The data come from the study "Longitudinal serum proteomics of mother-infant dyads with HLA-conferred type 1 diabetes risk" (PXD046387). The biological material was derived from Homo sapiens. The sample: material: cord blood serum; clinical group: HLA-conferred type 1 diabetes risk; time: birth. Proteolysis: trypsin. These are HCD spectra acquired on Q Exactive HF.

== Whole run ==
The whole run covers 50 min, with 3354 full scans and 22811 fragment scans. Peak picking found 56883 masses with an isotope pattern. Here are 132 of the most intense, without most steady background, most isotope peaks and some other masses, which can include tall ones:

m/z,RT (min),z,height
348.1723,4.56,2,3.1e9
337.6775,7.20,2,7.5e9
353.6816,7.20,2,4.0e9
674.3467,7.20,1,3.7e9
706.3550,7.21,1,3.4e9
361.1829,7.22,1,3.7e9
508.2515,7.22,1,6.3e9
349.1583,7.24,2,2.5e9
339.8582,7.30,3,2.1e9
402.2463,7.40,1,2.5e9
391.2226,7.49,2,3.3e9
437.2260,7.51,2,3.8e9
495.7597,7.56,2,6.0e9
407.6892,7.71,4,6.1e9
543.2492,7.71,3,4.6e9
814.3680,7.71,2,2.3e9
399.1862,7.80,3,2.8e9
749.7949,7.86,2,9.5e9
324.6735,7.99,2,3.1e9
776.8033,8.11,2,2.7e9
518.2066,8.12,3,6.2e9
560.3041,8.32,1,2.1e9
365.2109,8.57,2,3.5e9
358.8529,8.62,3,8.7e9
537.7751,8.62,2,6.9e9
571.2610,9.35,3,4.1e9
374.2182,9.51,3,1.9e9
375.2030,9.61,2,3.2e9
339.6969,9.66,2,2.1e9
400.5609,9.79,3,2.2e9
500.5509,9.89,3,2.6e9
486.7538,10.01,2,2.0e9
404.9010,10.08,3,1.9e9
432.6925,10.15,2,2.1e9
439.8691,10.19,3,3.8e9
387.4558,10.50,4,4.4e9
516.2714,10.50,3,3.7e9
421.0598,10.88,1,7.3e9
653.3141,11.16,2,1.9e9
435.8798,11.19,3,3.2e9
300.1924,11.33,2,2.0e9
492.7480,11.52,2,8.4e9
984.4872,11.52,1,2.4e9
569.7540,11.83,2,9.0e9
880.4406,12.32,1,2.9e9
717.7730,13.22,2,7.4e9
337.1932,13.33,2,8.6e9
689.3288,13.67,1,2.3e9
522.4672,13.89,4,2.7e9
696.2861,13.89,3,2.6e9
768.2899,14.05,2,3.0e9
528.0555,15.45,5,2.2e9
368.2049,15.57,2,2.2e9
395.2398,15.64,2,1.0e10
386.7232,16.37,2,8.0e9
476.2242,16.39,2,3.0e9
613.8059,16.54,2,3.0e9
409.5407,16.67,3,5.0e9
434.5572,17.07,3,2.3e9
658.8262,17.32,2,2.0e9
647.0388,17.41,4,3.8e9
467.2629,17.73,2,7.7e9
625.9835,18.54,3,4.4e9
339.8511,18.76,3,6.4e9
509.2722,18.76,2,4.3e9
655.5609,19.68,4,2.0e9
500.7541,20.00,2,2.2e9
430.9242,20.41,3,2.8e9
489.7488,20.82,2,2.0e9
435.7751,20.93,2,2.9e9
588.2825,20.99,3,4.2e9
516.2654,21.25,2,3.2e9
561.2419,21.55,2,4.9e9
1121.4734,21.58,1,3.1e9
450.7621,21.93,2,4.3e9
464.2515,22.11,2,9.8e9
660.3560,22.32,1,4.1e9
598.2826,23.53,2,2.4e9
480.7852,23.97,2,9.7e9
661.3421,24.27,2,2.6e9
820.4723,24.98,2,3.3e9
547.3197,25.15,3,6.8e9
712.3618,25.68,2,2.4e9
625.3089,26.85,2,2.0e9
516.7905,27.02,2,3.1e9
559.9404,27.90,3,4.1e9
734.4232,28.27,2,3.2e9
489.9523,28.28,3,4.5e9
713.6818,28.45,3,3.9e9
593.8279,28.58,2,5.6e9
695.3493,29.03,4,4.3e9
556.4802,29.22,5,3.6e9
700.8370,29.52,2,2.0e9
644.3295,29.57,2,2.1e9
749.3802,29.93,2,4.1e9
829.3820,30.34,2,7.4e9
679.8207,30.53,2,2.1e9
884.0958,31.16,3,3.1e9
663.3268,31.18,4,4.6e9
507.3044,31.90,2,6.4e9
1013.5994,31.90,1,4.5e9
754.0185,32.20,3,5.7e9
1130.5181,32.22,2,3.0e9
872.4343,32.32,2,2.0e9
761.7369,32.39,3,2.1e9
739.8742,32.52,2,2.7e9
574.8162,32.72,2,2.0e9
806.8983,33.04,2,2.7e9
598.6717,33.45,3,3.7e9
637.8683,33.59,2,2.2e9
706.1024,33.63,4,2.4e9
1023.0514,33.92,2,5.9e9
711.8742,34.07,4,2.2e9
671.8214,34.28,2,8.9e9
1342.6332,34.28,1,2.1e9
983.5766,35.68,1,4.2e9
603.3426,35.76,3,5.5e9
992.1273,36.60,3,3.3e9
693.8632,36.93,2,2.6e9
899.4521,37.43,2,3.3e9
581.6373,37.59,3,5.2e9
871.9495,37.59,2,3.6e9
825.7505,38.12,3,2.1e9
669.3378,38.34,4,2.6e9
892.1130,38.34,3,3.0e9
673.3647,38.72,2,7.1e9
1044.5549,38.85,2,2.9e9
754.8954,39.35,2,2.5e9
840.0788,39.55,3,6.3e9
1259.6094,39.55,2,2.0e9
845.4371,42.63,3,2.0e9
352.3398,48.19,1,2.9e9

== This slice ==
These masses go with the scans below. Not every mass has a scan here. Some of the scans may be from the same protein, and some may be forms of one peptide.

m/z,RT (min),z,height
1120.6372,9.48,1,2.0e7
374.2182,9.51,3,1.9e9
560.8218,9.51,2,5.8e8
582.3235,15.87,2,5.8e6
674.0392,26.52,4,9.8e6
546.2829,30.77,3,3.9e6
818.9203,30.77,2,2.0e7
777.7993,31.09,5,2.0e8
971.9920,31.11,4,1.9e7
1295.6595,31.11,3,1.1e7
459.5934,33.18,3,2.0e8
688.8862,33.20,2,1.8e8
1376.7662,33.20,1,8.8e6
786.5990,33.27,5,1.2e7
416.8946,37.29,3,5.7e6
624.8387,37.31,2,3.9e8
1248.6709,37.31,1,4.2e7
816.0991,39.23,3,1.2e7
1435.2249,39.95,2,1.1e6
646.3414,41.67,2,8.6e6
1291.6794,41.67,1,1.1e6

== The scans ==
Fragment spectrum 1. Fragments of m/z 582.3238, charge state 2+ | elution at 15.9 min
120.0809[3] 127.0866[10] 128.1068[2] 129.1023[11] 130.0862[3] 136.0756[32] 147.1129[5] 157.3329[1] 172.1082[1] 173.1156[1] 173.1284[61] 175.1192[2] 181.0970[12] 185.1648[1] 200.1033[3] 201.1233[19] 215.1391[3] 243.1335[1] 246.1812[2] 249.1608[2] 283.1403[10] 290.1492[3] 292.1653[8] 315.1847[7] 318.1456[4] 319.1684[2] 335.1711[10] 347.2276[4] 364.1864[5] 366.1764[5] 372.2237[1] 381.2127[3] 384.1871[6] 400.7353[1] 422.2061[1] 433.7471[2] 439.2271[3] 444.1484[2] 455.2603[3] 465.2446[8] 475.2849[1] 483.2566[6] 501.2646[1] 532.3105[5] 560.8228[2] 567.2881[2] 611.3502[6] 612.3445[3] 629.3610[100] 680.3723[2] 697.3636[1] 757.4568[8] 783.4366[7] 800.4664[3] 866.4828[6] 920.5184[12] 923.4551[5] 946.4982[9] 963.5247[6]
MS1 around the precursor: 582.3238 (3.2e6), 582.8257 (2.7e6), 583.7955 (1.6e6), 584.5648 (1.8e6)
ID: SIYK(carb)PGQTVK
How sure: very likely
Peak annotations:
m/z 129.10: y1-H2O
m/z 130.09: y1-NH3
m/z 136.08: immonium Y
m/z 147.11: y1
m/z 173.13: a2
m/z 201.12: b2
m/z 246.18: y2
m/z 283.14: internal PGQ
m/z 315.18: y6^2
m/z 335.17: internal YK(carb)
m/z 347.23: y3
m/z 364.19: b3
m/z 384.19: internal PGQT
m/z 400.74: y7^2
m/z 475.28: y4
m/z 483.26: internal PGQTV
m/z 532.31: y5
m/z 611.35: y6-H2O
m/z 629.36: y6
m/z 783.44: y7-NH3
m/z 800.47: y7
m/z 946.50: y8-NH3
m/z 963.52: y8

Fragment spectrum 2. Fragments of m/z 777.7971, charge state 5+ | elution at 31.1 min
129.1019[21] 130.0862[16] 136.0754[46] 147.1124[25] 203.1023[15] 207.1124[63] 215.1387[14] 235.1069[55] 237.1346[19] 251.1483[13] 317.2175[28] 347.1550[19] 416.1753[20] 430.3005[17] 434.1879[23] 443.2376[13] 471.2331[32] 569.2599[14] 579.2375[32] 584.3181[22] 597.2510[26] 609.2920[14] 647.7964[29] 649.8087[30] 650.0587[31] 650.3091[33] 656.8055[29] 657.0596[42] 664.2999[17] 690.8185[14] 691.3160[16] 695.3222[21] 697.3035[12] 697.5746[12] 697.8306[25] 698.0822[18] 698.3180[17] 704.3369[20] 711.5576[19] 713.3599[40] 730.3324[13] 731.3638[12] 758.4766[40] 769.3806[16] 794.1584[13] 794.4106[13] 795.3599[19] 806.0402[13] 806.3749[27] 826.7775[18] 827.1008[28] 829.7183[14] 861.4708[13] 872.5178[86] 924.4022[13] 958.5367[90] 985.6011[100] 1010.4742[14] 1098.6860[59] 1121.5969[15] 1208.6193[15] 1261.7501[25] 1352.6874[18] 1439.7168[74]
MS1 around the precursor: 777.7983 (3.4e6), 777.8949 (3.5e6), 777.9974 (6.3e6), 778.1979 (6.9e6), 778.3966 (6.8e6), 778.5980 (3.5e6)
ID: SFVHLEPMSHELPC(cam)GHTQTVQAHYILNGGTLLGLK
How sure: near certain
Peak annotations:
m/z 129.10: y1-H2O
m/z 130.09: y1-NH3
m/z 136.08: immonium Y
m/z 147.11: y1
m/z 207.11: a2
m/z 215.14: internal TL
m/z 235.11: b2
m/z 237.13: internal VH
m/z 251.15: internal HL
m/z 317.22: y3
m/z 430.30: y4
m/z 443.24: a4
m/z 471.23: b4
m/z 584.32: b5
m/z 647.80: b11^2
m/z 704.34: b12^2
m/z 713.36: b6
m/z 730.33: b19^3
m/z 758.48: y8
m/z 794.41: y22^3
m/z 806.04: b21^3
m/z 806.37: b21^3+i
m/z 829.72: b22^3
m/z 872.52: y9
m/z 985.60: y10
m/z 1010.47: b9-H2O
m/z 1098.69: y11
m/z 1261.75: y12

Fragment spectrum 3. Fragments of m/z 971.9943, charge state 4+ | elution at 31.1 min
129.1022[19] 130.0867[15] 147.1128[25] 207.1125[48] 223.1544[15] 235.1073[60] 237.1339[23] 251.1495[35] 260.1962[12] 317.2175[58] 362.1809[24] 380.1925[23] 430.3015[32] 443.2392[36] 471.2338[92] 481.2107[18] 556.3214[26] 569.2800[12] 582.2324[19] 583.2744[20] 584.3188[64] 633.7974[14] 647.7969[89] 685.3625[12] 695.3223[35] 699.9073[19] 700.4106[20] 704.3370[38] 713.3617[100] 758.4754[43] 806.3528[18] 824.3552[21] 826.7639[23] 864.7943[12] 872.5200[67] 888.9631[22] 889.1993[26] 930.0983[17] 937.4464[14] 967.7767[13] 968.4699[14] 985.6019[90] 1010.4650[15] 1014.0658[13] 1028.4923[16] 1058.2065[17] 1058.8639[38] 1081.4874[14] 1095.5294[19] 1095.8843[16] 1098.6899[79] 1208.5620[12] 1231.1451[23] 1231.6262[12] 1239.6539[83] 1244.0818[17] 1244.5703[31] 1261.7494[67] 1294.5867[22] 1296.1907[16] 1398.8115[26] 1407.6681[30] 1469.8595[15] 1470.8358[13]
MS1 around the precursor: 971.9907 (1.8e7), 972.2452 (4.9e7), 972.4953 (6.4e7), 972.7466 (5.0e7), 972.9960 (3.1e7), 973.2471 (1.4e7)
The same neutral mass as scan 2, at another charge and at about the same time. Recurring here: scan 2's y1, y3, y4, y8, y9, y10, y11 and y12.
ID: SFVHLEPMSHELPC(cam)GHTQTVQAHYILNGGTLLGLK
How sure: near certain
Peak annotations:
m/z 129.10: y1-H2O
m/z 130.09: y1-NH3
m/z 147.11: y1
m/z 207.11: a2
m/z 223.15: internal HL-CO
m/z 235.11: b2
m/z 237.13: internal VH
m/z 251.15: internal HL
m/z 260.20: y2
m/z 317.22: y3
m/z 362.18: internal HLE-H2O
m/z 380.19: internal HLE
m/z 430.30: y4
m/z 443.24: a4
m/z 471.23: b4
m/z 556.32: a5
m/z 582.23: internal PMSHE
m/z 583.27: b10^2
m/z 584.32: b5
m/z 647.80: b11^2
m/z 685.36: a6
m/z 695.32: internal PMSHEL
m/z 699.91: y13^2
m/z 700.41: y13^2+i
m/z 704.34: b12^2
m/z 713.36: b6
m/z 758.48: y8
m/z 826.76: y23^3
m/z 872.52: y9
m/z 985.60: y10
m/z 1014.07: y19^2
m/z 1028.49: b9
m/z 1058.21: y29^3
m/z 1098.69: y11
m/z 1208.56: b21^2
m/z 1231.15: y23-NH3^2
m/z 1239.65: y23^2
m/z 1244.08: b22^2
m/z 1261.75: y12
m/z 1294.59: b11
m/z 1296.19: y24^2
m/z 1398.81: y13
m/z 1407.67: b12

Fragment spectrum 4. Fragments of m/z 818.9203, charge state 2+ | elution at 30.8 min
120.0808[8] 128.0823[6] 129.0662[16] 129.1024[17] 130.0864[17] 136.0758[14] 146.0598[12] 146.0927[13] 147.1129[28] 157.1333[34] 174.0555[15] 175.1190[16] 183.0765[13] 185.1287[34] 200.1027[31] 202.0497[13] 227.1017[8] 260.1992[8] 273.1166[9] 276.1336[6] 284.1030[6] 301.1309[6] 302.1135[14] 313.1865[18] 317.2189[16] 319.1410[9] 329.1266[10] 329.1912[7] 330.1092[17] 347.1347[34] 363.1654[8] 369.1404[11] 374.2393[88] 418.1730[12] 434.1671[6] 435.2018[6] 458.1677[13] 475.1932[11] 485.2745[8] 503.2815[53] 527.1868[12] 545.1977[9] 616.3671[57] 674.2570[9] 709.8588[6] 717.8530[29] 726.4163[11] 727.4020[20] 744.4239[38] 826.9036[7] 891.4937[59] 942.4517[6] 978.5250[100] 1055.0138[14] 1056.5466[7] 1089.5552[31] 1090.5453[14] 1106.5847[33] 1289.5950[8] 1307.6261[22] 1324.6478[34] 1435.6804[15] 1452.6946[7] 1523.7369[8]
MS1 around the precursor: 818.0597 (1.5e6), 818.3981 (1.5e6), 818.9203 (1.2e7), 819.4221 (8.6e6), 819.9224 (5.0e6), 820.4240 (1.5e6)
ID: IAQW(diox)QSFQLEGGLK
How sure: very likely
Peak annotations:
m/z 120.08: immonium F
m/z 129.10: y1-H2O
m/z 130.09: y1-NH3
m/z 147.11: y1
m/z 157.13: a2
m/z 185.13: b2
m/z 200.10: internal AQ
m/z 260.20: y2
m/z 276.13: internal FQ
m/z 313.19: b3
m/z 317.22: y3
m/z 319.14: internal QW(diox)-CO
m/z 347.13: internal QW(diox)
m/z 363.17: internal QSF
m/z 374.24: y4
m/z 418.17: internal AQW(diox)
m/z 434.17: internal W(diox)QS
m/z 475.19: internal QW(diox)Q
m/z 485.27: y5-H2O
m/z 503.28: y5
m/z 616.37: y6
m/z 717.85: y12-H2O^2
m/z 726.42: y7-H2O
m/z 727.40: y7-NH3
m/z 744.42: y7
m/z 891.49: y8
m/z 978.53: y9
m/z 1089.56: y10-NH3
m/z 1106.58: y10
m/z 1307.63: y11-NH3
m/z 1324.65: y11
m/z 1435.68: y12-NH3
m/z 1523.74: y13

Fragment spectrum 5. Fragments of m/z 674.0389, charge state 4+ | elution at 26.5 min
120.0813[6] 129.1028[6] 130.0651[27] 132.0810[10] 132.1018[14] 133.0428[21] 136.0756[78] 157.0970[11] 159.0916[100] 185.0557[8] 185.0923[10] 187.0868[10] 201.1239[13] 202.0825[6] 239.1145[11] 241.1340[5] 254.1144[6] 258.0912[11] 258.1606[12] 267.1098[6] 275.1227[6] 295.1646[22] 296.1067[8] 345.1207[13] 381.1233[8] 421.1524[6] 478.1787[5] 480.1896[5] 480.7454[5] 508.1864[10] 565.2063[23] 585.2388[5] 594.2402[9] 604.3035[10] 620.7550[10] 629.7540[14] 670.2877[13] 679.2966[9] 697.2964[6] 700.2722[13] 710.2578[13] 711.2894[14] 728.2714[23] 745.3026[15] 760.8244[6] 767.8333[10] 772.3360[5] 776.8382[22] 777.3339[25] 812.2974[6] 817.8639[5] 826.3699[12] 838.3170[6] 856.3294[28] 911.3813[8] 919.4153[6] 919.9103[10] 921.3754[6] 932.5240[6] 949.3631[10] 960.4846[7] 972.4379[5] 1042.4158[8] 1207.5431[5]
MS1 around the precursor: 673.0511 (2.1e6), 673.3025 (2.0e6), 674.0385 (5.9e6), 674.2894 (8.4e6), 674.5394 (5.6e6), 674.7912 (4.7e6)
ID: SPC(cam)YGYQWVSEEHEEAHHTAYL
How sure: near certain
Peak annotations:
m/z 132.10: y1
m/z 133.04: immonium C(cam)
m/z 136.08: immonium Y
m/z 157.10: a2
m/z 159.09: immonium W
m/z 185.09: b2
m/z 239.11: internal HT
m/z 258.09: internal PC(cam)
m/z 267.11: internal EH
m/z 275.12: internal HH
m/z 295.16: y2
m/z 345.12: b3
m/z 381.12: internal C(cam)YG
m/z 421.15: internal PC(cam)Y
m/z 478.18: internal PC(cam)YG
m/z 480.19: a4
m/z 508.19: b4
m/z 565.21: b5
m/z 604.30: y5
m/z 700.27: a6
m/z 710.26: b6-H2O
m/z 728.27: b6
m/z 767.83: y13-H2O^2
m/z 776.84: y13^2
m/z 777.33: y13^2+i
m/z 826.37: y14^2
m/z 838.32: b7-H2O
m/z 856.33: b7
m/z 919.42: y15^2
m/z 919.91: y15^2+i
m/z 1042.42: b8
m/z 1207.54: y10

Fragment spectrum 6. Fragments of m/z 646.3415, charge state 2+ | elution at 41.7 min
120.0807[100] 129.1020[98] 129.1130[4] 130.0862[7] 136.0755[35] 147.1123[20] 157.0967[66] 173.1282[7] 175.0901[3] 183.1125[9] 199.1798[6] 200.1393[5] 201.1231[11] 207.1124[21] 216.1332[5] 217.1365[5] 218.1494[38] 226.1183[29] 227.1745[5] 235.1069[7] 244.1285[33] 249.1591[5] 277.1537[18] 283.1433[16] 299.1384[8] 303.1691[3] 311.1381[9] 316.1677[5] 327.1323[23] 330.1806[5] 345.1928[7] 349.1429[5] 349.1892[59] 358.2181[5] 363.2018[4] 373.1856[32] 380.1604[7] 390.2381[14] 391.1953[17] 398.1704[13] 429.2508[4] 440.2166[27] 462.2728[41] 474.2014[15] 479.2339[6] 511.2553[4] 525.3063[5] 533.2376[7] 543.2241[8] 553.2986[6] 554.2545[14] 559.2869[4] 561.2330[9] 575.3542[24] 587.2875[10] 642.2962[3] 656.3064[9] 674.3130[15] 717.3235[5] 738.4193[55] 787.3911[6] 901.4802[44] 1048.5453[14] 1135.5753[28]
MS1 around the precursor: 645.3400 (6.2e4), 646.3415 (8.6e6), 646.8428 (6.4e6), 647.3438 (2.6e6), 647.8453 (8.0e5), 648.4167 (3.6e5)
ID: (carb)-LSFYYLIMAK
How sure: very likely
Peak annotations:
m/z 120.08: immonium F
m/z 129.10: a1
m/z 130.09: y1-NH3
m/z 136.08: immonium Y
m/z 147.11: y1
m/z 157.10: b1
m/z 199.18: internal LI-CO
m/z 200.14: y2-H2O
m/z 201.12: y2-NH3
m/z 207.11: internal SF-CO
m/z 216.13: a2
m/z 218.15: y2
m/z 226.12: b2-H2O
m/z 227.17: internal LI
m/z 235.11: internal SF
m/z 244.13: b2
m/z 249.16: internal YL-CO
m/z 277.15: internal YL
m/z 283.14: internal FY-CO
m/z 299.14: internal YY-CO
m/z 311.14: internal FY
m/z 316.17: internal IMA
m/z 327.13: internal YY
m/z 349.19: y3
m/z 363.20: a3
m/z 373.19: b3-H2O
m/z 380.16: internal SFY-H2O
m/z 390.24: internal YLI
m/z 391.20: b3
m/z 398.17: internal SFY
m/z 429.25: internal LIMA
m/z 440.22: internal YYL
m/z 462.27: y4
m/z 474.20: internal FYY
m/z 553.30: internal YYLI
m/z 554.25: b4
m/z 559.29: y9-H2O^2
m/z 561.23: internal SFYY
m/z 575.35: y5
m/z 587.29: internal FYYL
m/z 717.32: b5
m/z 738.42: y6
m/z 901.48: y7
m/z 1048.55: y8
m/z 1135.58: y9

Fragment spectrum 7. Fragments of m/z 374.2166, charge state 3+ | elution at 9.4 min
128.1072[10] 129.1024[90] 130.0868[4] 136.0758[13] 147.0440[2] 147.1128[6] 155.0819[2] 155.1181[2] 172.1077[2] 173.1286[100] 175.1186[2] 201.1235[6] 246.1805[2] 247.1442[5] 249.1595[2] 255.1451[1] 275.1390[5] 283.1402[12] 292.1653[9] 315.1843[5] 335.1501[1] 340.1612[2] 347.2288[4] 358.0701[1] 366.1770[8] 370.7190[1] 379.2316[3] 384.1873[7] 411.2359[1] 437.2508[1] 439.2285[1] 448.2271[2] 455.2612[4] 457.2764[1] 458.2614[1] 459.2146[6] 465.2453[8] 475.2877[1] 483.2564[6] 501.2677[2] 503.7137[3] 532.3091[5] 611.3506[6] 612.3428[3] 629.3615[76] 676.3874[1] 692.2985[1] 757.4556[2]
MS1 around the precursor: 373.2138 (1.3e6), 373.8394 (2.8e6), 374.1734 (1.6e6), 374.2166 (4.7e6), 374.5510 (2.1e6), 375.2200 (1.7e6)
Compared with scan 1, this peptide measures about 43.01 Da lighter. Recurring here: that scan's b2, y1, y2, y3, y4, y5, y6 and y6^2. Moved by the same mass, divided by the ion's charge: scan 1's y7 to 757.46, y7^2 to 379.23.
ID: SIYKPGQTVK
How sure: near certain
Peak annotations:
m/z 129.10: y1-H2O
m/z 130.09: y1-NH3
m/z 136.08: immonium Y
m/z 147.11: y1
m/z 155.08: internal PG
m/z 173.13: a2
m/z 201.12: b2
m/z 246.18: y2
m/z 283.14: internal PGQ
m/z 292.17: internal YK
m/z 315.18: y6^2
m/z 347.23: y3
m/z 370.72: y7-NH3^2
m/z 379.23: y7^2
m/z 384.19: internal PGQT
m/z 411.24: internal KPGQ
m/z 457.28: y4-H2O
m/z 458.26: y4-NH3
m/z 475.29: y4
m/z 483.26: internal PGQTV
m/z 532.31: y5
m/z 611.35: y6-H2O
m/z 629.36: y6
m/z 757.46: y7

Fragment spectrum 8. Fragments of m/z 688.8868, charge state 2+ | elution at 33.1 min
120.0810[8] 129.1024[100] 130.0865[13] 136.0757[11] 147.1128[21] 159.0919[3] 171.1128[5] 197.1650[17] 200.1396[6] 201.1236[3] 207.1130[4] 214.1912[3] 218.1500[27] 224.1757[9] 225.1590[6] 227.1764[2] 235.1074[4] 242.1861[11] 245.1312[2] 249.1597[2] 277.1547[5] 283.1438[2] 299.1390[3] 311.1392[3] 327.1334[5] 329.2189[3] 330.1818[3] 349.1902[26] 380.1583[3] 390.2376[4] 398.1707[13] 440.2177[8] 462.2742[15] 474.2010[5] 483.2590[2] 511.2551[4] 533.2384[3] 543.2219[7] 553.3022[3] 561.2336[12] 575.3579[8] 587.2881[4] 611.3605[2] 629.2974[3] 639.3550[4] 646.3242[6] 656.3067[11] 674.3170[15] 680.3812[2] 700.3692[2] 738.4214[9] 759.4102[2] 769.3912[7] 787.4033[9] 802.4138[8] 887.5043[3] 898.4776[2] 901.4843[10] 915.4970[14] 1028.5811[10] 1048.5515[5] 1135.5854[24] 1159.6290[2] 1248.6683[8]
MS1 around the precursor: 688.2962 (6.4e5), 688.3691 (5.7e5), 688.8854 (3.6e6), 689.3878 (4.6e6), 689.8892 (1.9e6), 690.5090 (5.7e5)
Against scan 6, the neutral mass is about 85.09 Da heavier. Shared peaks include scan 6's y2, y3, y4, y5, y6, y7, y8 and y9. Shifted by that mass: scan 6's b1 to 242.19 (b2 here), b2 to 329.22 (b3 here), b4 to 639.36 (b5 here), b5 to 802.41 (b6 here).
ID: KLSFYYLIMAK
How sure: near certain
Peak annotations:
m/z 120.08: immonium F
m/z 129.10: y1-H2O
m/z 130.09: y1-NH3
m/z 136.08: immonium Y
m/z 147.11: y1
m/z 200.14: y2-H2O
m/z 201.12: y2-NH3
m/z 207.11: internal SF-CO
m/z 214.19: a2
m/z 218.15: y2
m/z 224.18: b2-H2O
m/z 225.16: b2-NH3
m/z 227.18: internal LI
m/z 235.11: internal SF
m/z 242.19: b2
m/z 245.13: internal IM
m/z 249.16: internal YL-CO
m/z 277.15: internal YL
m/z 283.14: internal FY-CO
m/z 299.14: internal YY-CO
m/z 311.14: internal FY
m/z 327.13: internal YY
m/z 329.22: b3
m/z 349.19: y3
m/z 380.16: internal SFY-H2O
m/z 390.24: internal YLI
m/z 398.17: internal SFY
m/z 440.22: internal YYL
m/z 462.27: y4
m/z 474.20: internal FYY
m/z 511.26: internal LSFY
m/z 553.30: internal YYLI
m/z 561.23: internal SFYY
m/z 575.36: y5
m/z 587.29: internal FYYL
m/z 639.36: b5
m/z 738.42: y6
m/z 802.41: b6
m/z 887.50: a7
m/z 898.48: b7-NH3
m/z 901.48: y7
m/z 915.50: b7
m/z 1028.58: b8
m/z 1048.55: y8
m/z 1135.59: y9
m/z 1159.63: b9
m/z 1248.67: y10

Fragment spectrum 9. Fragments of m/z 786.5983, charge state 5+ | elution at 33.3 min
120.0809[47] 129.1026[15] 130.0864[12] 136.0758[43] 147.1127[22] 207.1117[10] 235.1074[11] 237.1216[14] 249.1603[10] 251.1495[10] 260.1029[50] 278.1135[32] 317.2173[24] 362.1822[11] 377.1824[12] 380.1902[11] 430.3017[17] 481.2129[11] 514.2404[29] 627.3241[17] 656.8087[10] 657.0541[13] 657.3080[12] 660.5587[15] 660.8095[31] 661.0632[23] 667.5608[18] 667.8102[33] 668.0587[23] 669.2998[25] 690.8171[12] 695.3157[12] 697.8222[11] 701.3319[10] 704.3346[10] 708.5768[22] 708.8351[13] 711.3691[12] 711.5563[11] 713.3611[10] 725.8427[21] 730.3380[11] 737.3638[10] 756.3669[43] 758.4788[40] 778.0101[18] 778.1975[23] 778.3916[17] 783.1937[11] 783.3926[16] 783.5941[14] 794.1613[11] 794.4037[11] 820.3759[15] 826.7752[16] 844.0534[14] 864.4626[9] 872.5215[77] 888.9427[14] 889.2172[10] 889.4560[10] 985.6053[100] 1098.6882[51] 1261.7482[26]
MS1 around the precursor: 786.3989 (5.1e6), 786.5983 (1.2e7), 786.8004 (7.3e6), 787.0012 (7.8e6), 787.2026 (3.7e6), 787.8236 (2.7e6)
ID: SFVHLEPM(ox)S(fo)HELPC(cam)GHTQTVQAHYILNGGTLLGLK
How sure: long shot
Not ruled out: SFVHLEPM(ox)SHELPC(cam)GHT(fo)QTVQAHYILNGGTLLGLK (long shot); SFVHLEPM(ox)SHELPC(cam)GHTQT(fo)VQAHYILNGGTLLGLK (long shot)
Peak annotations (top candidate):
m/z 120.08: immonium F
m/z 129.10: y1-H2O
m/z 130.09: y1-NH3
m/z 136.08: immonium Y
m/z 147.11: y1
m/z 207.11: a2
m/z 235.11: b2
m/z 251.15: internal HL
m/z 317.22: y3
m/z 362.18: internal HLE-H2O
m/z 380.19: internal HLE
m/z 430.30: y4
m/z 713.36: b6
m/z 758.48: y8
m/z 778.01: b20^3
m/z 783.19: p-NH3^5
m/z 783.39: p-NH3^5+i
m/z 783.59: p-NH3^5+2i
m/z 826.78: y23^3
m/z 864.46: y24^3
m/z 872.52: y9
m/z 985.61: y10
m/z 1098.69: y11
m/z 1261.75: y12

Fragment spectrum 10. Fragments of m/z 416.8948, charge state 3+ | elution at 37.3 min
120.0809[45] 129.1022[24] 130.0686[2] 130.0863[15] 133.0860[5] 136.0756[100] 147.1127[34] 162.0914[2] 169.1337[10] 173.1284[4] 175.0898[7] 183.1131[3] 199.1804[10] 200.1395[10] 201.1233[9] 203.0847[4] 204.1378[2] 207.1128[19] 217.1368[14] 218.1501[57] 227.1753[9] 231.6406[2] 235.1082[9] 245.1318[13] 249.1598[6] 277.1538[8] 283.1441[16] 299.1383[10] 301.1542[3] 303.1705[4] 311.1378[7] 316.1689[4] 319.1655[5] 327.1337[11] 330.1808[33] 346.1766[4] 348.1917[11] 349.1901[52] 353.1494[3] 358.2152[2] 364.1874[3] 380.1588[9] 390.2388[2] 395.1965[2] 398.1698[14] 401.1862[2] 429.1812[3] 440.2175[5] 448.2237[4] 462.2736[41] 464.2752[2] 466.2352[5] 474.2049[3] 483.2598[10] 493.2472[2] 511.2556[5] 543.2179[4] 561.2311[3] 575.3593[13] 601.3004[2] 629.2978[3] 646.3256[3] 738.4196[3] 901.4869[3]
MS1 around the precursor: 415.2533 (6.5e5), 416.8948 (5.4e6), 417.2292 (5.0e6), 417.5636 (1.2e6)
Against scan 6, this peptide measures about 43.01 Da lighter. Shared peaks include scan 6's y1, y2, y3, y4, y5, y6 and y7. Moved by the same mass: scan 6's b2 to 201.12, b3 to 348.19, b4 to 511.26.
ID: LSFYYLIMAK
How sure: near certain
Peak annotations:
m/z 120.08: immonium F
m/z 129.10: y1-H2O
m/z 130.09: y1-NH3
m/z 136.08: immonium Y
m/z 147.11: y1
m/z 173.13: a2
m/z 175.09: internal MA-CO
m/z 183.11: b2-H2O
m/z 199.18: internal LI-CO
m/z 200.14: y2-H2O
m/z 201.12: b2
m/z 203.08: internal MA
m/z 207.11: internal SF-CO
m/z 217.14: internal IM-CO
m/z 218.15: y2
m/z 227.18: internal LI
m/z 231.64: y4^2
m/z 235.11: internal SF
m/z 245.13: internal IM
m/z 249.16: internal YL-CO
m/z 277.15: internal YL
m/z 283.14: internal FY-CO
m/z 299.14: internal YY-CO
m/z 311.14: internal FY
m/z 316.17: internal IMA
m/z 327.13: internal YY
m/z 330.18: b3-H2O
m/z 348.19: b3
m/z 349.19: y3
m/z 358.22: internal LIM
m/z 380.16: internal SFY-H2O
m/z 390.24: internal YLI
m/z 398.17: internal SFY
m/z 440.22: internal YYL
m/z 462.27: y4
m/z 474.20: internal FYY
m/z 483.26: a4
m/z 493.25: b4-H2O
m/z 511.26: b4
m/z 561.23: internal SFYY
m/z 575.36: y5
m/z 738.42: y6
m/z 901.49: y7

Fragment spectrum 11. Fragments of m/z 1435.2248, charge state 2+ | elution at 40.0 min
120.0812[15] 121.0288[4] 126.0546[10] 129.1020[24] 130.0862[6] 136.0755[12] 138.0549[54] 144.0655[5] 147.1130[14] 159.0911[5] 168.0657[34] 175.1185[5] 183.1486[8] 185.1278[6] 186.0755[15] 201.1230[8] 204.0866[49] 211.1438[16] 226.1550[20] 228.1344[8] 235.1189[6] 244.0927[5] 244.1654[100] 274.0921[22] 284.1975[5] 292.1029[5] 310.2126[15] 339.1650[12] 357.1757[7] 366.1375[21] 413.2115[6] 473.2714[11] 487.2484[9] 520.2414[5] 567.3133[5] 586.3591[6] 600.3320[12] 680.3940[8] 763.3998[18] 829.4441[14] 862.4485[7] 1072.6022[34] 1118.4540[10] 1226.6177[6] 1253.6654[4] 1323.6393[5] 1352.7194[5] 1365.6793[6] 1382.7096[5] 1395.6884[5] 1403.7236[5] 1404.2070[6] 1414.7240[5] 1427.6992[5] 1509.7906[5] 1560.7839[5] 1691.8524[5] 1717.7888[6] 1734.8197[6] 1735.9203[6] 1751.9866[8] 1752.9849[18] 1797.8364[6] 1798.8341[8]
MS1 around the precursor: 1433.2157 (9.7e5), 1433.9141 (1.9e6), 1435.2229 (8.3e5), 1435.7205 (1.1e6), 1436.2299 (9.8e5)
ID: (carb)-VVSM(ox)DENFHPLNELIPLVYIQDPK
How sure: long shot
Peak annotations:
m/z 120.08: immonium F
m/z 129.10: y1-H2O
m/z 130.09: y1-NH3
m/z 136.08: immonium Y
m/z 147.11: y1
m/z 226.16: y2-H2O
m/z 244.17: y2
m/z 310.21: internal PLV
m/z 339.17: internal LNE-H2O
m/z 357.18: internal LNE
m/z 473.27: internal PLVY
m/z 487.25: y4
m/z 520.24: internal YIQD
m/z 567.31: internal PLNEL
m/z 586.36: internal PLVYI
m/z 600.33: y5
m/z 680.39: internal PLNELI
m/z 763.40: y6
m/z 1072.60: y9
m/z 1118.45: b9
m/z 1751.99: y15
m/z 1797.84: b15
m/z 1798.83: b15+i

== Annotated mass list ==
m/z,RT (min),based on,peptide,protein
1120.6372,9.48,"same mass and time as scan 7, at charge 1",SIYKPGQTVK,A2M
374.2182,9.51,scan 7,SIYKPGQTVK,A2M
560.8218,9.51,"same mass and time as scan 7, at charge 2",SIYKPGQTVK,A2M
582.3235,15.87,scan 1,SIYK(carb)PGQTVK,A2M
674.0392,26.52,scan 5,SPC(cam)YGYQWVSEEHEEAHHTAYL,A2M
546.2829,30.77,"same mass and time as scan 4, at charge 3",IAQW(diox)QSFQLEGGLK,A2M
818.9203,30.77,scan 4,IAQW(diox)QSFQLEGGLK,A2M
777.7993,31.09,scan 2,SFVHLEPMSHELPC(cam)GHTQTVQAHYILNGGTLLGLK,A2M
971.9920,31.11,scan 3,SFVHLEPMSHELPC(cam)GHTQTVQAHYILNGGTLLGLK,A2M
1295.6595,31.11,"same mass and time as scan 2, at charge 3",SFVHLEPMSHELPC(cam)GHTQTVQAHYILNGGTLLGLK,A2M
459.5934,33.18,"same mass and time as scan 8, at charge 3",KLSFYYLIMAK,A2M
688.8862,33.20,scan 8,KLSFYYLIMAK,A2M
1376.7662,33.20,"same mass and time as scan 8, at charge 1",KLSFYYLIMAK,A2M
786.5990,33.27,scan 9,SFVHLEPM(ox)S(fo)HELPC(cam)GHTQTVQAHYILNGGTLLGLK (only a guess),"A2M, if the peptide is right"
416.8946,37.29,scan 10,LSFYYLIMAK,A2M
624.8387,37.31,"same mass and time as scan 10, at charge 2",LSFYYLIMAK,A2M
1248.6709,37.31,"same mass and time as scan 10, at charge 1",LSFYYLIMAK,A2M
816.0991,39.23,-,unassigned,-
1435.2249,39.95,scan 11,(carb)-VVSM(ox)DENFHPLNELIPLVYIQDPK (only a guess),"A2M, if the peptide is right"
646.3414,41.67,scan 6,(carb)-LSFYYLIMAK,A2M
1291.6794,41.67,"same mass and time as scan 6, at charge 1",(carb)-LSFYYLIMAK,A2M

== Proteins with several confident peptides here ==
- Scans 1, 2, 3, 4, 5, 6, 7, 8 and 10: 6 peptides of Alpha-2-macroglobulin (A2M, P01023). These scans cover residues 136-145, 175-188, 429-450 and 457-502 of its 1474 residues. Scans 9 and 11 may belong here too.